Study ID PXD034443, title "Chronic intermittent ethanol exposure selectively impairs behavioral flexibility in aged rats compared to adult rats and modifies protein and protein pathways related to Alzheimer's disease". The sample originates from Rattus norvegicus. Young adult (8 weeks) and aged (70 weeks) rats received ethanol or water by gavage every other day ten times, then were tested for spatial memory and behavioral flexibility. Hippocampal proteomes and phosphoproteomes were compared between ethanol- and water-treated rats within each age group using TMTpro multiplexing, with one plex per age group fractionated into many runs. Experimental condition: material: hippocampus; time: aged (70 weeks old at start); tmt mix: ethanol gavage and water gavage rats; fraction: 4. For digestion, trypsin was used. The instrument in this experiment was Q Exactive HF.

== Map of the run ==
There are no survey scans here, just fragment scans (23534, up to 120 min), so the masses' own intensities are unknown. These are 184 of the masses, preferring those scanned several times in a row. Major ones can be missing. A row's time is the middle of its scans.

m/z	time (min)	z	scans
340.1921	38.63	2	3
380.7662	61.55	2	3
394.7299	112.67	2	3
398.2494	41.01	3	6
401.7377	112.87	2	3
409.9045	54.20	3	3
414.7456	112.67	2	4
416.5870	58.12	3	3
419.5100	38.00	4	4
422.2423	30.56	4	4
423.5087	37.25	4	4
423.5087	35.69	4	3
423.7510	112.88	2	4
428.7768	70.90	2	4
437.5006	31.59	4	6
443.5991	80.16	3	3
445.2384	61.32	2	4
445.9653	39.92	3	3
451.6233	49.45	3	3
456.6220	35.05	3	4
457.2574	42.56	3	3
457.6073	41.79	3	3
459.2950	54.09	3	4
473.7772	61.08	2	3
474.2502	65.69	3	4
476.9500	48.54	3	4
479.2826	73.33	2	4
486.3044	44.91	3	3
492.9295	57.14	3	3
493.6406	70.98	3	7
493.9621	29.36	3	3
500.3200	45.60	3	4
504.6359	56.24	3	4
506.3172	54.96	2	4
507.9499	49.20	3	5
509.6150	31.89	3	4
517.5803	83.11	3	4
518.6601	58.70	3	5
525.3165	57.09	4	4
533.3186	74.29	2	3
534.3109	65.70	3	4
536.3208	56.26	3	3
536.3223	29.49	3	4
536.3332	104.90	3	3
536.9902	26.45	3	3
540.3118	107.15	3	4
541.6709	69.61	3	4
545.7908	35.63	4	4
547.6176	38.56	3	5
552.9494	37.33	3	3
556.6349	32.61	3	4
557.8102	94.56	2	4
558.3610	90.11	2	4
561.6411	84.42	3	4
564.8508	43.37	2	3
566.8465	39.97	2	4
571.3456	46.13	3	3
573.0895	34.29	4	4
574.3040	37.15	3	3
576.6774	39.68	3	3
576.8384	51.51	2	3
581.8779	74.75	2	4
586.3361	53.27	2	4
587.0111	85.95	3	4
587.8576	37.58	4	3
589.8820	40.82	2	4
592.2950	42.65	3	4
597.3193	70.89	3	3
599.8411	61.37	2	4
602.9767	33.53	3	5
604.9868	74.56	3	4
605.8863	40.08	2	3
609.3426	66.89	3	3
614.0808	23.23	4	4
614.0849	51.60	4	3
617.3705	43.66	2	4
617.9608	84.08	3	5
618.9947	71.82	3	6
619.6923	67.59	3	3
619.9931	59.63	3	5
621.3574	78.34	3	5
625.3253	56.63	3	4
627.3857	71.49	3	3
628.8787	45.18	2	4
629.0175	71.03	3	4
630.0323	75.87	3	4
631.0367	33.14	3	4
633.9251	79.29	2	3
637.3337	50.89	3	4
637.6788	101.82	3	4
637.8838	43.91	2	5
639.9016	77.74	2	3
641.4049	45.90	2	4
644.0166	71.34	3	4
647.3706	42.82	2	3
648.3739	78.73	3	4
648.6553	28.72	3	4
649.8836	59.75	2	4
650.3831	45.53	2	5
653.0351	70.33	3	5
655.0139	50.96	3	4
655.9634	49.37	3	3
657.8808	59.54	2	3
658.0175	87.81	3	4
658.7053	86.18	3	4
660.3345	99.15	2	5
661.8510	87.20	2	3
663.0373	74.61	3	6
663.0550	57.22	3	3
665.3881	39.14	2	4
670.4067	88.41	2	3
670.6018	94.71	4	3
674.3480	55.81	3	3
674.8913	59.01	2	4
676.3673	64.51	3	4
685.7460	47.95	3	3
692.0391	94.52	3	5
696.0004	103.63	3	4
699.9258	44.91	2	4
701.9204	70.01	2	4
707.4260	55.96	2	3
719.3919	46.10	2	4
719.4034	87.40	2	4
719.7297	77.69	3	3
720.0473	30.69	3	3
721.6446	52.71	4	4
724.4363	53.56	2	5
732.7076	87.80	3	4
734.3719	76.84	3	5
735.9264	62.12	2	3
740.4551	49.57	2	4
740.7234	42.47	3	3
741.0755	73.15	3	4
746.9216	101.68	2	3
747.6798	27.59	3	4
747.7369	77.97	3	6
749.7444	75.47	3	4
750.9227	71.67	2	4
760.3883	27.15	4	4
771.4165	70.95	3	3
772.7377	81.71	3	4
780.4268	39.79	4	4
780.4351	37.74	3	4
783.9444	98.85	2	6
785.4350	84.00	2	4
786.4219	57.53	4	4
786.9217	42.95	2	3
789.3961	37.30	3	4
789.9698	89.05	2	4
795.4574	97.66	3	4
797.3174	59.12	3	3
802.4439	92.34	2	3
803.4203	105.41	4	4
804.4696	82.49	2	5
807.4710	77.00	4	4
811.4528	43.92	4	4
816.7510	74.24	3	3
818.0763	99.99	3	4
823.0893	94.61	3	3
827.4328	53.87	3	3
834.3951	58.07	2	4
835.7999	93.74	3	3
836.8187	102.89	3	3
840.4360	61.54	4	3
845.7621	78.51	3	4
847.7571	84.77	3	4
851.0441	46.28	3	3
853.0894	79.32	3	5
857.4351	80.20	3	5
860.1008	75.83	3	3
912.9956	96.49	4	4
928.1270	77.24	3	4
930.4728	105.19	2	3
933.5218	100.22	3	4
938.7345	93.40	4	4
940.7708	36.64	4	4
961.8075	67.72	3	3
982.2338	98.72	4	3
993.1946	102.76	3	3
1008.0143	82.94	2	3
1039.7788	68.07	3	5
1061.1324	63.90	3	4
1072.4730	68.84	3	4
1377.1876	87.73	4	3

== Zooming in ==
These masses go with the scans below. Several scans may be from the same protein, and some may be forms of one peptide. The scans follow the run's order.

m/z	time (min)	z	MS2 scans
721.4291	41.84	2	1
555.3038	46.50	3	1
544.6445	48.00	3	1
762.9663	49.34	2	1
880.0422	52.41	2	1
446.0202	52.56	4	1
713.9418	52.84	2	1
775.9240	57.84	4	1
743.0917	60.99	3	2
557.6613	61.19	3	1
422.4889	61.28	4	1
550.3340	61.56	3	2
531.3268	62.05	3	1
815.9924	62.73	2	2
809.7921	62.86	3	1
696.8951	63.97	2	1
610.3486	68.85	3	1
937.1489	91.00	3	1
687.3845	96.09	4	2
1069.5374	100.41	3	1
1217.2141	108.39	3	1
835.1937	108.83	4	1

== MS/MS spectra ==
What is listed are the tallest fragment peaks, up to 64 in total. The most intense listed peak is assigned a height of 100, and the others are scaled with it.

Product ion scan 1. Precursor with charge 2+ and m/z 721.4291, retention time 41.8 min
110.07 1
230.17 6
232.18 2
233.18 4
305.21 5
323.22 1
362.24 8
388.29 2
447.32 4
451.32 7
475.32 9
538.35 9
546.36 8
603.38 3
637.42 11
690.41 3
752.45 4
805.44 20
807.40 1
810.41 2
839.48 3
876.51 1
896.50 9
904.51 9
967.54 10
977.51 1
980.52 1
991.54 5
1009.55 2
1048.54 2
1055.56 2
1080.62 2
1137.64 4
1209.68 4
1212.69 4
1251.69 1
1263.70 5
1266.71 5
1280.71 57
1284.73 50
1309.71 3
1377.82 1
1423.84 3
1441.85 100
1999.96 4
Hits: {"[TMTpro]-GIAGSDVSK[TMTpro]": 0.99}
From: Sodium/potassium-transporting ATPase subunit alpha-3 (Atp1a3, P06687)
Identified fragments: 305.21 -> whole tag; 362.24 -> b1; 447.32 -> a2; 451.32 -> y1; 475.32 -> b2; 538.35 -> y2; 546.36 -> b3; 603.38 -> b4; 637.42 -> y3; 690.41 -> b5; 752.45 -> y4; 805.44 -> b6; 839.48 -> y5; 876.51 -> a7; 896.50 -> y6; 904.51 -> b7; 967.54 -> y7; 991.54 -> b8; 1080.62 -> y8; 1441.85 -> parent

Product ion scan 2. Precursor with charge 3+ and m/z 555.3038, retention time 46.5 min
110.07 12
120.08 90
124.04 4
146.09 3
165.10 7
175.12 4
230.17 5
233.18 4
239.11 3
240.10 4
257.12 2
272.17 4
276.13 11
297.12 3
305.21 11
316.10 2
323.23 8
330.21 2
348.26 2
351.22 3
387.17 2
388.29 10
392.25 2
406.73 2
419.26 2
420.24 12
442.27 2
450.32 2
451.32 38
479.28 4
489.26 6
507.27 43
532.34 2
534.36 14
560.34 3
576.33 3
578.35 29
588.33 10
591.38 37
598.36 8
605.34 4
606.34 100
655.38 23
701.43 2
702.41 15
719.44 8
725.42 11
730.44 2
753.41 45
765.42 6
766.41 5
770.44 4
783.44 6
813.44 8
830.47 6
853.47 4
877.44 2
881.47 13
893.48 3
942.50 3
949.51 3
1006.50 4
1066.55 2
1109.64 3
Hits: {"[TMTpro]-N[Deamidated]SVFQQGM[Oxidation]K[TMTpro]": 0.99}
From: Sodium/potassium-transporting ATPase subunit alpha-3 (Atp1a3, P06687) (or a close relative)
Identified fragments: 120.08 -> Imm-F; 257.12 -> internal-QQ; 276.13 -> internal-FQ; 305.21 -> whole tag; 392.25 -> a1; 420.24 -> b1; 451.32 -> y1; 479.28 -> a2; 489.26 -> b2-H2O; 507.27 -> b2; 534.36 -> y2-CH4SO; 578.35 -> a3; 588.33 -> b3-H2O; 591.38 -> y3-CH4SO; 598.36 -> y2; 606.34 -> b3; 655.38 -> y3; 719.44 -> y4-CH4SO; 725.42 -> a4; 753.41 -> b4; 765.42 -> y4-H2O; 766.41 -> y4-NH3; 783.44 -> y4; 853.47 -> a5; 881.47 -> b5; 1066.55 -> b7

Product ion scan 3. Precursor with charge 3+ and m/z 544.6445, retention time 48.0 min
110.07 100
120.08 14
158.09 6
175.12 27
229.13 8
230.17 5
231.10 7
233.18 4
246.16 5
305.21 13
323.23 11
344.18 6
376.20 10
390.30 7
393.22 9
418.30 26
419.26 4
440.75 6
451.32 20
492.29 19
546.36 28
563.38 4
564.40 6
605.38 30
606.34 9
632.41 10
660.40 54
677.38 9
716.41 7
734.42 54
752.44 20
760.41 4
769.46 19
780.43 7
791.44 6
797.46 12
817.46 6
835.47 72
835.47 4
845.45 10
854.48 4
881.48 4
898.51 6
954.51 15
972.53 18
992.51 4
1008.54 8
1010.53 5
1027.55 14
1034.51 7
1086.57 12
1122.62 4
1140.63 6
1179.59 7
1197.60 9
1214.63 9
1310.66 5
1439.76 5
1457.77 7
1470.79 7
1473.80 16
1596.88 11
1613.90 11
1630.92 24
Hits: {"[TMTpro]-LQNHTEIVFAR": 0.99}
From: Sodium/potassium-transporting ATPase subunit alpha-3 (Atp1a3, P06687)
Identified fragments: 110.07 -> Imm-H; 120.08 -> Imm-F; 158.09 -> y1-NH3; 175.12 -> y1; 229.13 -> y2-NH3; 231.10 -> internal-TE; 246.16 -> y2; 305.21 -> whole tag; 344.18 -> internal-TEI; 376.20 -> y3-NH3; 390.30 -> a1; 393.22 -> y3; 418.30 -> b1; 440.75 -> b5-H2O²⁺; 492.29 -> y4; 546.36 -> b2; 605.38 -> y5; 632.41 -> a3; 660.40 -> b3; 716.41 -> y6-H2O; 734.42 -> y6; 769.46 -> a4; 780.43 -> b4-NH3; 797.46 -> b4; 817.46 -> y7-H2O; 835.47 -> y7; 881.48 -> b5-NH3; 898.51 -> b5; 954.51 -> y8-H2O; 972.53 -> y8; 1010.53 -> b6-NH3; 1027.55 -> b6; 1086.57 -> y9; 1122.62 -> b7-H2O; 1140.63 -> b7; 1197.60 -> y10-NH3; 1214.63 -> y10

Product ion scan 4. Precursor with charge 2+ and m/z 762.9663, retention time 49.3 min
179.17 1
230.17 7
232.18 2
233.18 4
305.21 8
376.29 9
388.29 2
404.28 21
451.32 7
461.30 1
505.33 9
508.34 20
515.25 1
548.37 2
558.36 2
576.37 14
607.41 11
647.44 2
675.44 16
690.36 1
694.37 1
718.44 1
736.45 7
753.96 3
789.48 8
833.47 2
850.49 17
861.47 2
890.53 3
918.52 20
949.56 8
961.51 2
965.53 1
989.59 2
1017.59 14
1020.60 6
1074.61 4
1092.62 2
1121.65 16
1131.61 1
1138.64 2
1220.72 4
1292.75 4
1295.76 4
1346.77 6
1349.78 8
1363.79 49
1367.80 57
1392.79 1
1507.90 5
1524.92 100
Hits: {"[TMTpro]-VTAVNEVGK[TMTpro]": 0.99}
From: Neural cell adhesion molecule L1-like protein (Chl1, M0RC17)
Identified fragments: 305.21 -> whole tag; 376.29 -> a1; 404.28 -> b1; 451.32 -> y1; 505.33 -> b2; 508.34 -> y2; 548.37 -> a3; 558.36 -> b3-H2O; 576.37 -> b3; 607.41 -> y3; 647.44 -> a4; 675.44 -> b4; 718.44 -> y4-H2O; 736.45 -> y4; 753.96 -> parent-H2O²⁺; 789.48 -> b5; 833.47 -> y5-NH3; 850.49 -> y5; 890.53 -> a6; 918.52 -> b6; 949.56 -> y6; 989.59 -> a7; 1017.59 -> b7; 1020.60 -> y7; 1074.61 -> b8; 1121.65 -> y8; 1524.92 -> parent

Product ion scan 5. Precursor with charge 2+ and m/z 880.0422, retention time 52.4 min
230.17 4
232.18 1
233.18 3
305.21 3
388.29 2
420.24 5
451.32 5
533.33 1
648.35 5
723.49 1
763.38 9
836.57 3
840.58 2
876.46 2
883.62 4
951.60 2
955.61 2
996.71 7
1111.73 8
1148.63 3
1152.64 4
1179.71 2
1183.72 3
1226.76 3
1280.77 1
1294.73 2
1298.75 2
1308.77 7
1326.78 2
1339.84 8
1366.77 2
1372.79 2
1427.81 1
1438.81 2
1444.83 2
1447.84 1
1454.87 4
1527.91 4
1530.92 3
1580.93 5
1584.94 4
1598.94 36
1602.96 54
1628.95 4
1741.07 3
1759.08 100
Hits: {"[TMTpro]-DLDDLK[TMTpro]K[TMTpro]": 0.95, "[TMTpro]-DIDDLK[TMTpro]K[TMTpro]": 0.05}
Leucine and isoleucine cannot be told apart here.
From: Sodium/potassium-transporting ATPase subunit alpha-3 (Atp1a3, P06687)
Identified fragments, assuming the first: 305.21 -> whole tag; 420.24 -> b1; 451.32 -> y1; 533.33 -> b2; 648.35 -> b3; 763.38 -> b4; 876.46 -> b5; 883.62 -> y2; 996.71 -> y3; 1111.73 -> y4; 1226.76 -> y5; 1280.77 -> a6; 1308.77 -> b6; 1339.84 -> y6; 1759.08 -> parent

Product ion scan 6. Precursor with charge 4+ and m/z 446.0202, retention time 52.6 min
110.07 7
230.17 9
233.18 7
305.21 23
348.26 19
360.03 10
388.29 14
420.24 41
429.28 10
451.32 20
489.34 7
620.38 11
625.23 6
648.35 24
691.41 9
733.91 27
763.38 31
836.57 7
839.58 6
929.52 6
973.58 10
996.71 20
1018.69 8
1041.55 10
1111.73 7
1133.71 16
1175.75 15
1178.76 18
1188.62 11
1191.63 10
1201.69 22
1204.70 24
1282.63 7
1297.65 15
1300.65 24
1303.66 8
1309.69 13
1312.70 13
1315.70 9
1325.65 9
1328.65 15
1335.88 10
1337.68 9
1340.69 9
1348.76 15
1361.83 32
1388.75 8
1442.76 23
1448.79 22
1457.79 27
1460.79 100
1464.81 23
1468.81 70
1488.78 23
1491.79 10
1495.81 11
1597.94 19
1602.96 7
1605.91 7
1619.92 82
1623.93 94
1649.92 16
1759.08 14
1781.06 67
Hits: {"[TMTpro]-DLDDLK[TMTpro]K[TMTpro] + a sodium ion in place of a proton (+21.982 Da) (site open)": 0.40}
From: Sodium/potassium-transporting ATPase subunit alpha-3 (Atp1a3, P06687), if the peptide is right
Identified fragments: 305.21 -> whole tag; 420.24 -> b1; 451.32 -> y1; 648.35 -> b3; 996.71 -> y3; 1133.71 -> y4; 1361.83 -> y6; 1781.06 -> parent

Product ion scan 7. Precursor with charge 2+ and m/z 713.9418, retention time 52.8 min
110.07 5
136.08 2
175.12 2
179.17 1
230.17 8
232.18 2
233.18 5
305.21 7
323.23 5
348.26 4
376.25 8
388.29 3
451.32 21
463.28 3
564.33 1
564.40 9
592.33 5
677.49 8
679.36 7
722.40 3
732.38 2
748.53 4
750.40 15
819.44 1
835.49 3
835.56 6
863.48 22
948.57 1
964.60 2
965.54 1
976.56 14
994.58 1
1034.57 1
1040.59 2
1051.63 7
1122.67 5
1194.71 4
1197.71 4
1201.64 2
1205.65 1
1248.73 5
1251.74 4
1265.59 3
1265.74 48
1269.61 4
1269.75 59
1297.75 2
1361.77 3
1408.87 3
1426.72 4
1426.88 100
Hits: {"[TMTpro]-ASESALLK[TMTpro]": 0.99}
From: Sodium/potassium-transporting ATPase subunit alpha-3 (Atp1a3, P06687) (or a close relative)
Identified fragments: 305.21 -> whole tag; 348.26 -> a1; 376.25 -> b1; 451.32 -> y1; 463.28 -> b2; 564.33 -> a3; 564.40 -> y2; 592.33 -> b3; 677.49 -> y3; 679.36 -> b4; 722.40 -> a5; 732.38 -> b5-H2O; 748.53 -> y4; 750.40 -> b5; 835.49 -> a6; 835.56 -> y5; 863.48 -> b6; 948.57 -> a7; 964.60 -> y6; 976.56 -> b7; 1051.63 -> y7; 1426.88 -> parent

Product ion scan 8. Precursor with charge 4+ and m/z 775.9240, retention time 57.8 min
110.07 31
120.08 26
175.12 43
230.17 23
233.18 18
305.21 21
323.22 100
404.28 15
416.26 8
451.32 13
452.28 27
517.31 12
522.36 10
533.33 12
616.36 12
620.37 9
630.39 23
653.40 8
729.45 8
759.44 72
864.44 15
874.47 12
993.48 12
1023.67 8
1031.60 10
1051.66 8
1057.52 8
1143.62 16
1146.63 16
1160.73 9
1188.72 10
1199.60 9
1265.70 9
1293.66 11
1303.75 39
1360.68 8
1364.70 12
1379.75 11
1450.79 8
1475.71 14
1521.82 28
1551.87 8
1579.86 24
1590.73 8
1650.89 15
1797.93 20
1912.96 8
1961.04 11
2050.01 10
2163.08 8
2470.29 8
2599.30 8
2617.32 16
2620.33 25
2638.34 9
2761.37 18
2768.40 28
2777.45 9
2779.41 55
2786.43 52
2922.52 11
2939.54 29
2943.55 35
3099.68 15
Hits: not identified

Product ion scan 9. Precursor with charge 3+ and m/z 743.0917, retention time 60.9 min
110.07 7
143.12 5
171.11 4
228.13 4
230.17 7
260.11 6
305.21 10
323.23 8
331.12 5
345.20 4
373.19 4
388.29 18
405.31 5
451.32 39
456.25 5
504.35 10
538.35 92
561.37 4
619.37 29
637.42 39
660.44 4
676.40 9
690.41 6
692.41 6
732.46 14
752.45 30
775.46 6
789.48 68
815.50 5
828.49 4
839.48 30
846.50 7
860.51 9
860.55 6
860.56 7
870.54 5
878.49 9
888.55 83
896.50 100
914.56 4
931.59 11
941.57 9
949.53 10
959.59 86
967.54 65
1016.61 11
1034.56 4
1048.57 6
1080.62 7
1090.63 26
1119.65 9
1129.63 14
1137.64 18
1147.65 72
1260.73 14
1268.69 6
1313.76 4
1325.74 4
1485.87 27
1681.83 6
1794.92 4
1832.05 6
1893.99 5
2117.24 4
Against scan 1, this peptide measures about 785.41 Da heavier. The peaks in common include scan 1's y1, y2, y3, y4, y5, y6, y7 and y8. Moved by the same mass: scan 1's b1 to 1147.65 (b9 here), b2 to 1260.73 (b10 here).
Hits: {"K[TMTpro]ADIGVAMGIAGSDVSK[TMTpro]": 0.98}
From: Sodium/potassium-transporting ATPase subunit alpha-3 (Atp1a3, P06687)
Identified fragments: 143.12 -> internal-IG-CO; 171.11 -> internal-IG; 228.13 -> internal-GVA; 260.11 -> internal-AMG; 305.21 -> whole tag; 331.12 -> internal-AGSD; 373.19 -> internal-AMGI; 405.31 -> a1; 451.32 -> y1; 504.35 -> b2; 538.35 -> y2; 619.37 -> b3; 637.42 -> y3; 732.46 -> b4; 752.45 -> y4; 789.48 -> b5; 839.48 -> y5; 860.55 -> a6; 870.54 -> b6-H2O; 878.49 -> y6-H2O; 888.55 -> b6; 896.50 -> y6; 931.59 -> a7; 941.57 -> b7-H2O; 949.53 -> y7-H2O; 959.59 -> b7; 967.54 -> y7; 1080.62 -> y8; 1090.63 -> b8; 1119.65 -> a9; 1129.63 -> b9-H2O; 1137.64 -> y9; 1147.65 -> b9; 1260.73 -> b10; 1268.69 -> y10; 1313.76 -> b11-H2O

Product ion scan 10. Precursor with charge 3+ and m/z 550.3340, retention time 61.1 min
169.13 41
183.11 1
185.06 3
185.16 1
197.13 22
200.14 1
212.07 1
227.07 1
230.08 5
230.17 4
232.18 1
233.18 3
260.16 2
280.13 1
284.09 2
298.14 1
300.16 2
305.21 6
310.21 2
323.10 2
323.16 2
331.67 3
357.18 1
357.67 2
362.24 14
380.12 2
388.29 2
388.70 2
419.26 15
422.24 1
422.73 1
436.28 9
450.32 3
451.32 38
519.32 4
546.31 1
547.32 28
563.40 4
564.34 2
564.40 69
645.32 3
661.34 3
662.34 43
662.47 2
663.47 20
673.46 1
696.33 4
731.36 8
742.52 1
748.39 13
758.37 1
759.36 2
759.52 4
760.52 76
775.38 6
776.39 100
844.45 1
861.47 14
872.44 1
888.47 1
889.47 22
Hits: {"[TMTpro]-GGQDNIPVLK[TMTpro]": 0.99}
From: Sodium/potassium-transporting ATPase subunit alpha-3 (Atp1a3, P06687)
Identified fragments: 169.13 -> internal-PV-CO; 197.13 -> internal-PV; 230.08 -> internal-DN; 305.21 -> whole tag; 310.21 -> internal-IPV; 362.24 -> b1; 419.26 -> b2; 451.32 -> y1; 519.32 -> a3; 547.32 -> b3; 564.40 -> y2; 645.32 -> b4-NH3; 662.34 -> b4; 663.47 -> y3; 742.52 -> y4-H2O; 748.39 -> a5; 758.37 -> b5-H2O; 759.36 -> b5-NH3; 760.52 -> y4; 776.39 -> b5; 861.47 -> a6; 872.44 -> b6-NH3; 889.47 -> b6

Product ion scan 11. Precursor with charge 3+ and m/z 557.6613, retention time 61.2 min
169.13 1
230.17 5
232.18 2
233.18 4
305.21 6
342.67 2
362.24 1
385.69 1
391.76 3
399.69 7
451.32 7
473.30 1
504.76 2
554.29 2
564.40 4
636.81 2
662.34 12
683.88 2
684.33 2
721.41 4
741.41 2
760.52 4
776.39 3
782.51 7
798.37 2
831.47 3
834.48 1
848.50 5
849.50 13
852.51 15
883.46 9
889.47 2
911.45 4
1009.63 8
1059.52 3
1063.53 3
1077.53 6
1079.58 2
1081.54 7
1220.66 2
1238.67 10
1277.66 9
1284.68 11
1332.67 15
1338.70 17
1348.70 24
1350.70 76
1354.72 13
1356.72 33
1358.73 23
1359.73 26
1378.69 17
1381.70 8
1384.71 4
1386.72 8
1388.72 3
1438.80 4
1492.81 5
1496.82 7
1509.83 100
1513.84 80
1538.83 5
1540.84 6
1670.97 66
Hits: none found

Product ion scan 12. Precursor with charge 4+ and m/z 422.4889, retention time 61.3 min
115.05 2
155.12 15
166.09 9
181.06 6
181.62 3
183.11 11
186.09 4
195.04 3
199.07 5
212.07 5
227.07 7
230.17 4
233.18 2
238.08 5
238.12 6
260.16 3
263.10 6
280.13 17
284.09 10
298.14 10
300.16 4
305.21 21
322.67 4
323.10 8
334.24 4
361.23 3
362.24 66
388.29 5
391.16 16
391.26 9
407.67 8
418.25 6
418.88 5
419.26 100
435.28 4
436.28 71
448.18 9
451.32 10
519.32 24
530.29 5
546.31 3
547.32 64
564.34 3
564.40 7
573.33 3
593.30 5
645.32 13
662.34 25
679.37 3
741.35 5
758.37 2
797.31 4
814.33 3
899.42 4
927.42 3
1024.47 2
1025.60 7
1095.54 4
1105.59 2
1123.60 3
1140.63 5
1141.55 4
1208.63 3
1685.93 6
Hits: no peptide assigned

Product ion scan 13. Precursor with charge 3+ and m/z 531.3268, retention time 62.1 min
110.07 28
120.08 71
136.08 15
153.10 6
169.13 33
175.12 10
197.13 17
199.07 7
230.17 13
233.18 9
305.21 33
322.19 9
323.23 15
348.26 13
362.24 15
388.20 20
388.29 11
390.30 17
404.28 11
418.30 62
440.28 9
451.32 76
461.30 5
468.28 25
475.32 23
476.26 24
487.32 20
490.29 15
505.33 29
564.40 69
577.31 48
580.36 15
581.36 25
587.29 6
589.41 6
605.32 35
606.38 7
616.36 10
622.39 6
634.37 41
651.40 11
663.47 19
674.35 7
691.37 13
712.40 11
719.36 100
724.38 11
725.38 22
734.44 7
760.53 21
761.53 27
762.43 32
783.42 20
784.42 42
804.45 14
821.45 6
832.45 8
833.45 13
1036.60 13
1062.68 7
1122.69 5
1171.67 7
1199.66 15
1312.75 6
Compared with scan 10, this peptide measures about 57.02 Da lighter. Recurring here: scan 10's b1, y1, y2, y3 and y4. Moved by the same mass: scan 10's b3 to 490.29 (b2 here), b4 to 605.32 (b3 here), b5 to 719.36 (b4 here), b6 to 832.45 (b5 here).
Hits: {"[TMTpro]-GQDNIPVLK[TMTpro]": 0.99}
From: Sodium/potassium-transporting ATPase subunit alpha-3 (Atp1a3, P06687)
Identified fragments: 305.21 -> whole tag; 362.24 -> b1; 451.32 -> y1; 490.29 -> b2; 564.40 -> y2; 605.32 -> b3; 663.47 -> y3; 691.37 -> a4; 719.36 -> b4; 760.53 -> y4; 804.45 -> a5; 832.45 -> b5

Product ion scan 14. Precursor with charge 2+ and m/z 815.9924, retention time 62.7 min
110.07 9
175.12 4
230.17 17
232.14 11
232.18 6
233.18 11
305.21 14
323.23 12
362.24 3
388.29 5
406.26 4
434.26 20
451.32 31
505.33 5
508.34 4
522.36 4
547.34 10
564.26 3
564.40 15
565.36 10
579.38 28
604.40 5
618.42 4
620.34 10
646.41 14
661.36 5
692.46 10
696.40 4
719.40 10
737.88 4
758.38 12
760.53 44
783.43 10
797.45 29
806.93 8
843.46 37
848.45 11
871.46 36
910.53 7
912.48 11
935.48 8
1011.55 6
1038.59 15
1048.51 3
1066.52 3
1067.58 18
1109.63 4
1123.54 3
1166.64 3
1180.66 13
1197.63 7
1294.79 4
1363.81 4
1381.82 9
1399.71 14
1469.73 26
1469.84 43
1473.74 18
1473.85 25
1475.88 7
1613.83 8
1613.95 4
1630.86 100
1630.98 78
Compared with scan 10, the neutral mass is about 18.01 Da lighter. Shared peaks include that scan's b1, y1, y2 and y4. Moved by the same mass: scan 10's b5 to 758.38, b6 to 871.46.
Hits: {"[TMTpro]-GGQD[Dehydrated]NIPVLK[TMTpro]": 0.85}
From: Sodium/potassium-transporting ATPase subunit alpha-3 (Atp1a3, P06687)
Identified fragments: 305.21 -> whole tag; 362.24 -> b1; 451.32 -> y1; 564.40 -> y2; 758.38 -> b5; 760.53 -> y4; 843.46 -> a6; 871.46 -> b6; 1067.58 -> b8; 1180.66 -> b9; 1630.98 -> parent

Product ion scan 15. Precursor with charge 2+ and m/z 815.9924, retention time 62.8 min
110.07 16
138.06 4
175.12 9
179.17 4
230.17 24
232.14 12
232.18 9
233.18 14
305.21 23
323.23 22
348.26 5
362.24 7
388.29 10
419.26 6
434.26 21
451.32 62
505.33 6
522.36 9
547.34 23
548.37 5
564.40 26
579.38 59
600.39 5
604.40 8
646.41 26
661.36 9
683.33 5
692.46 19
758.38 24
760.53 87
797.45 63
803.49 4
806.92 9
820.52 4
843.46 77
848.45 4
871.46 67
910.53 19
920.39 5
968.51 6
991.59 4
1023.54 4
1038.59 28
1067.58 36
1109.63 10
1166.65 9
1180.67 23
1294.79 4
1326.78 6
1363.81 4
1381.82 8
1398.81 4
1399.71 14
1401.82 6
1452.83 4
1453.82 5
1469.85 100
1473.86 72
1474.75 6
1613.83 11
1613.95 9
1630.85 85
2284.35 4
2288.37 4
Same precursor as scan 14 and at about the same time. Recurring here: that scan's b1, b5, b6, b8, b9, y1, y2 and y4.
Hits: {"[TMTpro]-GGQD[Dehydrated]NIPVLK[TMTpro]": 0.85}
From: Sodium/potassium-transporting ATPase subunit alpha-3 (Atp1a3, P06687)
Identified fragments: 305.21 -> whole tag; 362.24 -> b1; 419.26 -> b2; 451.32 -> y1; 564.40 -> y2; 758.38 -> b5; 760.53 -> y4; 843.46 -> a6; 871.46 -> b6; 968.51 -> b7; 1067.58 -> b8; 1180.67 -> b9

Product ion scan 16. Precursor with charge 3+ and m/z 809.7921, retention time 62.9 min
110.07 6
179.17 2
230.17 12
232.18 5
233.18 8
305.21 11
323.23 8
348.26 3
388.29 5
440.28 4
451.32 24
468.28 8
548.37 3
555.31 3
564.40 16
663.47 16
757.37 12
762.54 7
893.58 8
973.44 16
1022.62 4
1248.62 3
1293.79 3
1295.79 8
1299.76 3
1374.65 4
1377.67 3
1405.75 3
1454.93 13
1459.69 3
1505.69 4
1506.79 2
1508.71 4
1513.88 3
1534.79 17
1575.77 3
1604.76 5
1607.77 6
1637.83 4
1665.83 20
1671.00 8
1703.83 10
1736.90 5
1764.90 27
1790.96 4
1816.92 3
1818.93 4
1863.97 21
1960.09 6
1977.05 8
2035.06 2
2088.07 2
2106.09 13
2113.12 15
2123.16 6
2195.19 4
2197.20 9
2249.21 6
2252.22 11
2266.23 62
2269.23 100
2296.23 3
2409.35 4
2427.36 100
Hits: {"[TMTpro]-YSSDTDK[TMTpro]EMVVLK[TMTpro]": 0.99}
From: Neutral ceramidase (Asah2, Q91XT9)
Identified fragments: 305.21 -> whole tag; 440.28 -> a1; 451.32 -> y1; 468.28 -> b1; 555.31 -> b2; 564.40 -> y2; 663.47 -> y3; 757.37 -> b4; 762.54 -> y4; 893.58 -> y5; 973.44 -> b6; 1022.62 -> y6; 1405.75 -> b7; 1454.93 -> y7; 1506.79 -> a8; 1534.79 -> b8; 1637.83 -> a9; 1665.83 -> b9; 1671.00 -> y9; 1736.90 -> a10; 1764.90 -> b10; 1863.97 -> b11; 1960.09 -> y12; 1977.05 -> b12; 2427.36 -> parent

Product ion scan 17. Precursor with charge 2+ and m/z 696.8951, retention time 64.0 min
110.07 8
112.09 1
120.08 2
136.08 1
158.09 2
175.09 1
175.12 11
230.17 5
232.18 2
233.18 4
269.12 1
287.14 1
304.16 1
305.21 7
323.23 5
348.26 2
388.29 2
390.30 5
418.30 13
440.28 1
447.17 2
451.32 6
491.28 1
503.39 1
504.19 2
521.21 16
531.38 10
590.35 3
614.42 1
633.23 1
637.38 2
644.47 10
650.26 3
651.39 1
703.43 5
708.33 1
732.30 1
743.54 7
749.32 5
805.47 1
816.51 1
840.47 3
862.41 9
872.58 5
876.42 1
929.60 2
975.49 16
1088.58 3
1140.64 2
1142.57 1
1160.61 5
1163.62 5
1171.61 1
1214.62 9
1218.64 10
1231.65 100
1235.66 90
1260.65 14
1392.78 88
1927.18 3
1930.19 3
Hits: {"[TMTpro]-LIIVEGC[Carbamidomethyl]Q[Deamidated]R": 0.99}
From: Sodium/potassium-transporting ATPase subunit alpha-3 (Atp1a3, P06687) (or a close relative)
Identified fragments: 112.09 -> Imm-R-NH3; 158.09 -> y1-NH3; 175.12 -> y1; 287.14 -> y2-NH3; 304.16 -> y2; 305.21 -> whole tag; 390.30 -> a1; 418.30 -> b1; 447.17 -> y3-NH3; 503.39 -> a2; 504.19 -> y4-NH3; 521.21 -> y4; 531.38 -> b2; 633.23 -> y5-NH3; 644.47 -> b3; 650.26 -> y5; 732.30 -> y6-NH3; 743.54 -> b4; 749.32 -> y6; 862.41 -> y7; 872.58 -> b5; 929.60 -> b6; 975.49 -> y8; 1392.78 -> parent

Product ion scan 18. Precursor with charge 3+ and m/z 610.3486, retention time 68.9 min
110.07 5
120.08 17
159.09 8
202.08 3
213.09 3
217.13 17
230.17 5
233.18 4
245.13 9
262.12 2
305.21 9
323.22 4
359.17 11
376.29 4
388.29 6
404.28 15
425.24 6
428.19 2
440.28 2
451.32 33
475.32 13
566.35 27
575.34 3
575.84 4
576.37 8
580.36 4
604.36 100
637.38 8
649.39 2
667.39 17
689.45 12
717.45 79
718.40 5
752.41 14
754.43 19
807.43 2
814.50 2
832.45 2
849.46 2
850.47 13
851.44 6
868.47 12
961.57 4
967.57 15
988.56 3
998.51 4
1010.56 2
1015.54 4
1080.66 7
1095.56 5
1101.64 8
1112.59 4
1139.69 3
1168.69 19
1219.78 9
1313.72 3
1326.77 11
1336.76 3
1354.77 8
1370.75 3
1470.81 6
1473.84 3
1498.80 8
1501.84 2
Hits: {"[TMTpro]-VAEIPFNSTN[Deamidated]K[TMTpro]": 0.99}
From: Sodium/potassium-transporting ATPase subunit alpha-3 (Atp1a3, P06687) (or a close relative)
Identified fragments: 120.08 -> Imm-F; 202.08 -> internal-NS; 217.13 -> internal-PF-CO; 245.13 -> internal-PF; 262.12 -> internal-FN; 305.21 -> whole tag; 359.17 -> internal-PFN; 376.29 -> a1; 404.28 -> b1; 451.32 -> y1; 475.32 -> b2; 566.35 -> y2; 576.37 -> a3; 604.36 -> b3; 649.39 -> y3-H2O; 667.39 -> y3; 689.45 -> a4; 717.45 -> b4; 754.43 -> y4; 814.50 -> b5; 850.47 -> y5-H2O; 851.44 -> y5-NH3; 868.47 -> y5; 961.57 -> b6; 998.51 -> y6-NH3; 1015.54 -> y6; 1095.56 -> y7-NH3; 1112.59 -> y7

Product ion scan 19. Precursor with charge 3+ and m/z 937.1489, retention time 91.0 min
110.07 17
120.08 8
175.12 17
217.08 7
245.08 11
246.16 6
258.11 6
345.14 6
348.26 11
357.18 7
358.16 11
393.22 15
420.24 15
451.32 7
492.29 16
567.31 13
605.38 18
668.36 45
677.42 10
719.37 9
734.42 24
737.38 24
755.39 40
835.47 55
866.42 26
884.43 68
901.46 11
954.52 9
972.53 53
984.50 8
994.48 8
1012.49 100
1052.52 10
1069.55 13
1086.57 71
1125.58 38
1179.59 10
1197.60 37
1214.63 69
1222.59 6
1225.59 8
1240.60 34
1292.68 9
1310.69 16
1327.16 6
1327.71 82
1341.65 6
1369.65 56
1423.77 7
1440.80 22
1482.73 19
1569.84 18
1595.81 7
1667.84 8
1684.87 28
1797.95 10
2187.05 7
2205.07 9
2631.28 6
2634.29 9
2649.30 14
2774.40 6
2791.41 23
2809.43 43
Compared with scan 3, this peptide measures about 1177.51 Da heavier. Recurring here: that scan's y3, y4, y5, y6, y7, y8, y9 and y10. Moved by the same mass: that scan's b1 to 1595.81 (b11 here), b6 to 2205.07 (b16 here).
Hits: {"[TMTpro]-DFTSEQIDEILQNHTEIVFAR": 0.99}
From: Sodium/potassium-transporting ATPase subunit alpha-3 (Atp1a3, P06687)
Identified fragments: 110.07 -> Imm-H; 120.08 -> Imm-F; 175.12 -> y1; 217.08 -> internal-SE; 245.08 -> internal-DE; 246.16 -> y2; 258.11 -> internal-EQ; 345.14 -> internal-SEQ; 357.18 -> internal-QID; 358.16 -> internal-IDE; 393.22 -> y3; 420.24 -> b1; 492.29 -> y4; 567.31 -> b2; 605.38 -> y5; 668.36 -> b3; 734.42 -> y6; 737.38 -> b4-H2O; 755.39 -> b4; 835.47 -> y7; 866.42 -> b5-H2O; 884.43 -> b5; 954.52 -> y8-H2O; 972.53 -> y8; 984.50 -> a6; 994.48 -> b6-H2O; 1012.49 -> b6; 1069.55 -> y9-NH3; 1086.57 -> y9; 1125.58 -> b7; 1197.60 -> y10-NH3; 1214.63 -> y10; 1222.59 -> b8-H2O; 1240.60 -> b8; 1310.69 -> y11-NH3; 1327.71 -> y11; 1341.65 -> a9; 1369.65 -> b9; 1423.77 -> y12-NH3; 1440.80 -> y12; 1482.73 -> b10; 1569.84 -> y13; 1595.81 -> b11; 1667.84 -> y14-NH3; 1684.87 -> y14; 1797.95 -> y15; 2187.05 -> b16-H2O; 2205.07 -> b16; 2809.43 -> parent

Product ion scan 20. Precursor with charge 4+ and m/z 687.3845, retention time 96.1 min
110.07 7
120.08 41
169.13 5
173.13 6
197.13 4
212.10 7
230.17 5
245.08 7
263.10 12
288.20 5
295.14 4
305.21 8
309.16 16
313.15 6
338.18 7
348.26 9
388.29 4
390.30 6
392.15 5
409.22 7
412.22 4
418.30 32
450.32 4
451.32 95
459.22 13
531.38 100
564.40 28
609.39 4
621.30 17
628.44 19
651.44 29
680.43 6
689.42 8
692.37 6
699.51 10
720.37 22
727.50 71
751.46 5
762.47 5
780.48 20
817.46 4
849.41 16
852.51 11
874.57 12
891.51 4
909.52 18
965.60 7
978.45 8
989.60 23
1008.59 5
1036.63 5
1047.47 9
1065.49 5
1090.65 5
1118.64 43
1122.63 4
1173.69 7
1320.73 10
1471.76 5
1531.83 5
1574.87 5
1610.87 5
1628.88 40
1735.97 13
Hits: {"[TMTpro]-ILPVFDEPPNPTNVEESLK[TMTpro]": 0.99}
From: Tropomodulin 3 (Tmod3, F7F0R0)
Identified fragments: 120.08 -> Imm-F; 169.13 -> internal-PV-CO; 197.13 -> internal-PV; 212.10 -> internal-PN; 245.08 -> internal-DE; 263.10 -> internal-FD; 295.14 -> internal-NPT-H2O; 305.21 -> whole tag; 309.16 -> internal-PPN; 313.15 -> internal-NPT; 390.30 -> a1; 392.15 -> internal-FDE; 412.22 -> internal-PTNV; 418.30 -> b1; 451.32 -> y1; 459.22 -> internal-PVFD; 531.38 -> b2; 564.40 -> y2; 621.30 -> internal-PPNPTN; 628.44 -> b3; 651.44 -> y3; 699.51 -> a4; 727.50 -> b4; 762.47 -> y4-H2O; 780.48 -> y4; 874.57 -> b5; 891.51 -> y5-H2O; 909.52 -> y5; 989.60 -> b6; 1008.59 -> y6; 1090.65 -> a7; 1118.64 -> b7; 1122.63 -> y7; 1320.73 -> y9; 1531.83 -> y11; 1610.87 -> y12-H2O; 1628.88 -> y12

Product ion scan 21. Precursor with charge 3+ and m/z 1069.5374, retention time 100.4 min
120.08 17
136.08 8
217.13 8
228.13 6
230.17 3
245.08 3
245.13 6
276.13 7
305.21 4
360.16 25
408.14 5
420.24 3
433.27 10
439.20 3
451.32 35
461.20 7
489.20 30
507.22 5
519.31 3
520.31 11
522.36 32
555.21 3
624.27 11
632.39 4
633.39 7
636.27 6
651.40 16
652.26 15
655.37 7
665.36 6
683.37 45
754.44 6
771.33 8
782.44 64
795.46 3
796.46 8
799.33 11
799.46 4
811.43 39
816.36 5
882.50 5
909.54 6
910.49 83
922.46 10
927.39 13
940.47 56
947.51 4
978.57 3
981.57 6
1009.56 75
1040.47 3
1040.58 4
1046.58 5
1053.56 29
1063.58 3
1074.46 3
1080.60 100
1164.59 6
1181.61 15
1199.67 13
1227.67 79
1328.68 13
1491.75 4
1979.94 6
Hits: {"[TMTpro]-QSYVQVAFPFDEYFQIEC[Carbamidomethyl]EAK[TMTpro]": 0.99}
From: Neural cell adhesion molecule L1-like protein (Chl1, M0RC17)
Identified fragments: 120.08 -> Imm-F; 136.08 -> Imm-Y; 217.13 -> internal-FP-CO; 228.13 -> internal-VQ; 245.08 -> internal-DE; 245.13 -> internal-FP; 276.13 -> internal-FQ; 305.21 -> whole tag; 360.16 -> internal-PFD; 408.14 -> internal-DEY; 433.27 -> b1; 439.20 -> internal-YFQ; 451.32 -> y1; 489.20 -> internal-PFDE; 507.22 -> internal-FPFD; 520.31 -> b2; 522.36 -> y2; 555.21 -> internal-FDEY; 633.39 -> y3-H2O; 651.40 -> y3; 652.26 -> internal-PFDEY; 655.37 -> a3; 665.36 -> b3-H2O; 683.37 -> b3; 754.44 -> a4; 782.44 -> b4; 799.33 -> internal-PFDEYF; 811.43 -> y4; 882.50 -> a5; 910.49 -> b5; 922.46 -> y5-H2O; 940.47 -> y5; 981.57 -> a6; 1009.56 -> b6; 1053.56 -> y6; 1063.58 -> b7-NH3; 1080.60 -> b7; 1164.59 -> y7-NH3; 1181.61 -> y7; 1199.67 -> a8; 1227.67 -> b8; 1328.68 -> y8; 1491.75 -> y9; 1979.94 -> y13

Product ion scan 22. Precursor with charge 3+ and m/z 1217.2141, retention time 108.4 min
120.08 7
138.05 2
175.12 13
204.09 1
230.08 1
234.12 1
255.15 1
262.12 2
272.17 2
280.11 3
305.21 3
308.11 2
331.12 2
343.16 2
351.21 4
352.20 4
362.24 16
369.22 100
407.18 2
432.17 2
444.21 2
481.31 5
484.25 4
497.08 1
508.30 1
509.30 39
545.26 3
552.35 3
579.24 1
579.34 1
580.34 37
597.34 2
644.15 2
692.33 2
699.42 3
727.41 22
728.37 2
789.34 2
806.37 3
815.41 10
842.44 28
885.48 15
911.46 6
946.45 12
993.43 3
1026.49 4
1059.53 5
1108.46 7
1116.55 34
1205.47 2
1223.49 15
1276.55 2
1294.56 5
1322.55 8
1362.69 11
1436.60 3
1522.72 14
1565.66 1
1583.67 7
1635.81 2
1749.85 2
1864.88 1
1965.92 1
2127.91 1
Hits: {"[TMTpro]-GFAFDC[Trioxidation]DDVNFTTDNLC[Carbamidomethyl]FVGLMSMIDPPR": 0.90}
From: Sodium/potassium-transporting ATPase subunit alpha-3 (Atp1a3, P06687)
Identified fragments: 120.08 -> Imm-F; 175.12 -> y1; 230.08 -> internal-DN; 234.12 -> internal-NF-CO; 255.15 -> y2-NH3; 262.12 -> internal-NF; 272.17 -> y2; 280.11 -> internal-C[Carbamidomethyl]F-CO; 305.21 -> whole tag; 308.11 -> internal-C[Carbamidomethyl]F; 331.12 -> internal-TDN; 343.16 -> internal-DNL; 351.21 -> y3-H2O; 352.20 -> y3-NH3; 362.24 -> b1; 369.22 -> y3; 407.18 -> internal-C[Carbamidomethyl]FV; 432.17 -> internal-TTDN; 444.21 -> internal-TDNL; 481.31 -> a2; 484.25 -> y4; 497.08 -> internal-DC[Trioxidation]DD; 509.30 -> b2; 552.35 -> a3; 580.34 -> b3; 597.34 -> y5; 699.42 -> a4; 727.41 -> b4; 728.37 -> y6; 815.41 -> y7; 842.44 -> b5; 946.45 -> y8; 993.43 -> b6; 1059.53 -> y9; 1108.46 -> b7; 1116.55 -> y10; 1205.47 -> b8-H2O; 1223.49 -> b8; 1294.56 -> a9; 1322.55 -> b9; 1362.69 -> y12; 1436.60 -> b10; 1522.72 -> y13; 1565.66 -> b11-H2O; 1583.67 -> b11; 1635.81 -> y14; 1749.85 -> y15; 1864.88 -> y16; 1965.92 -> y17; 2127.91 -> b16

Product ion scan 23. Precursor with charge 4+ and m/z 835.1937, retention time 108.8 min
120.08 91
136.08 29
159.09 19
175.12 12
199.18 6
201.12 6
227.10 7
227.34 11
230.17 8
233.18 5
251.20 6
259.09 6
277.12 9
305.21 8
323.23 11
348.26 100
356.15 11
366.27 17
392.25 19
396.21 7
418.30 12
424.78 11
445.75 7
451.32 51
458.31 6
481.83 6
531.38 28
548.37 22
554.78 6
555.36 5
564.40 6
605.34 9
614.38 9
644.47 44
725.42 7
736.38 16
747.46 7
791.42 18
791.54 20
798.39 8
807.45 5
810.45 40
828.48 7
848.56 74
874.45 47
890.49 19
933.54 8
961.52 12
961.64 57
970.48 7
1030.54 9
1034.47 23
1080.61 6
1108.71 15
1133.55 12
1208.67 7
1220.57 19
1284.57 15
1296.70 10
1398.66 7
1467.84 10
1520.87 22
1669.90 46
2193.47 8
Hits: {"[TMTpro]-ILIFGLFEETALAAFLSYC[Carbamidomethyl]PGM[Oxidation]DVALR": 0.99}
From: Sodium/potassium-transporting ATPase subunit alpha-3 (Atp1a3, P06687)
Identified fragments: 120.08 -> Imm-F; 136.08 -> Imm-Y; 175.12 -> y1; 201.12 -> internal-LS; 259.09 -> internal-EE; 277.12 -> internal-FE; 305.21 -> whole tag; 418.30 -> b1; 458.31 -> y4; 531.38 -> b2; 644.47 -> b3; 791.54 -> b4; 810.45 -> y8-CH4SO; 848.56 -> b5; 874.45 -> y8; 961.64 -> b6; 970.48 -> y9-CH4SO; 1034.47 -> y9; 1108.71 -> b7; 1133.55 -> y10-CH4SO; 1220.57 -> y11-CH4SO; 1284.57 -> y11; 1467.84 -> b10; 1520.87 -> b11-H2O

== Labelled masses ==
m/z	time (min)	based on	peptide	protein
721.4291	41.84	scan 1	[TMTpro]-GIAGSDVSK[TMTpro]	Atp1a3
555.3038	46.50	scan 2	[TMTpro]-N[Deamidated]SVFQQGM[Oxidation]K[TMTpro]	Atp1a3 (or a close relative)
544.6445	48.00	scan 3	[TMTpro]-LQNHTEIVFAR	Atp1a3
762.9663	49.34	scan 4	[TMTpro]-VTAVNEVGK[TMTpro]	Chl1
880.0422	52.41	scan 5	[TMTpro]-DLDDLK[TMTpro]K[TMTpro]	Atp1a3
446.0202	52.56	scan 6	[TMTpro]-DLDDLK[TMTpro]K[TMTpro] plus a sodium ion in place of a proton (+21.982 Da), site not determined (only a guess)	Atp1a3, if the peptide is right
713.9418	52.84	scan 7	[TMTpro]-ASESALLK[TMTpro]	Atp1a3 (or a close relative)
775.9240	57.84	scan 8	unassigned	-
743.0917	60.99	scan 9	K[TMTpro]ADIGVAMGIAGSDVSK[TMTpro]	Atp1a3
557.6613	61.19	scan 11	unassigned	-
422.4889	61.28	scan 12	unassigned	-
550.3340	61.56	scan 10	[TMTpro]-GGQDNIPVLK[TMTpro]	Atp1a3
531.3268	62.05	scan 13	[TMTpro]-GQDNIPVLK[TMTpro]	Atp1a3
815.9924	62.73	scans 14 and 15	[TMTpro]-GGQD[Dehydrated]NIPVLK[TMTpro]	Atp1a3
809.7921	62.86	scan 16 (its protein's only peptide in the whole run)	[TMTpro]-YSSDTDK[TMTpro]EMVVLK[TMTpro]	Asah2 (rests on one peptide)
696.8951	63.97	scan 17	[TMTpro]-LIIVEGC[Carbamidomethyl]Q[Deamidated]R	Atp1a3 (or a close relative)
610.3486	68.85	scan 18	[TMTpro]-VAEIPFNSTN[Deamidated]K[TMTpro]	Atp1a3 (or a close relative)
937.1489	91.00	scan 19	[TMTpro]-DFTSEQIDEILQNHTEIVFAR	Atp1a3
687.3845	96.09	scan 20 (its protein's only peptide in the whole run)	[TMTpro]-ILPVFDEPPNPTNVEESLK[TMTpro]	Tmod3 (rests on one peptide)
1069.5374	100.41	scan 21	[TMTpro]-QSYVQVAFPFDEYFQIEC[Carbamidomethyl]EAK[TMTpro]	Chl1
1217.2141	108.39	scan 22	[TMTpro]-GFAFDC[Trioxidation]DDVNFTTDNLC[Carbamidomethyl]FVGLMSMIDPPR	Atp1a3
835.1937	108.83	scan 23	[TMTpro]-ILIFGLFEETALAAFLSYC[Carbamidomethyl]PGM[Oxidation]DVALR	Atp1a3

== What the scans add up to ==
- Scans 1, 2, 3, 5, 7, 9, 10, 13, 14, 15, 17, 18, 19, 22 and 23: 13 peptides of Sodium/potassium-transporting ATPase subunit alpha-3 (Atp1a3, P06687). These scans cover residues 21-27, 425-434, 441-448, 467-477, 558-586, 662-682, 689-697, 717-733, 932-940 and 943-969 of its 1013 residues. 4 of the peptides could also come from a close relative. Scan 6 may belong here too.
- Scans 4 and 21: 2 peptides of Neural cell adhesion molecule L1-like protein (Chl1, M0RC17). These scans cover residues 39-59 and 701-709 of its 1224 residues.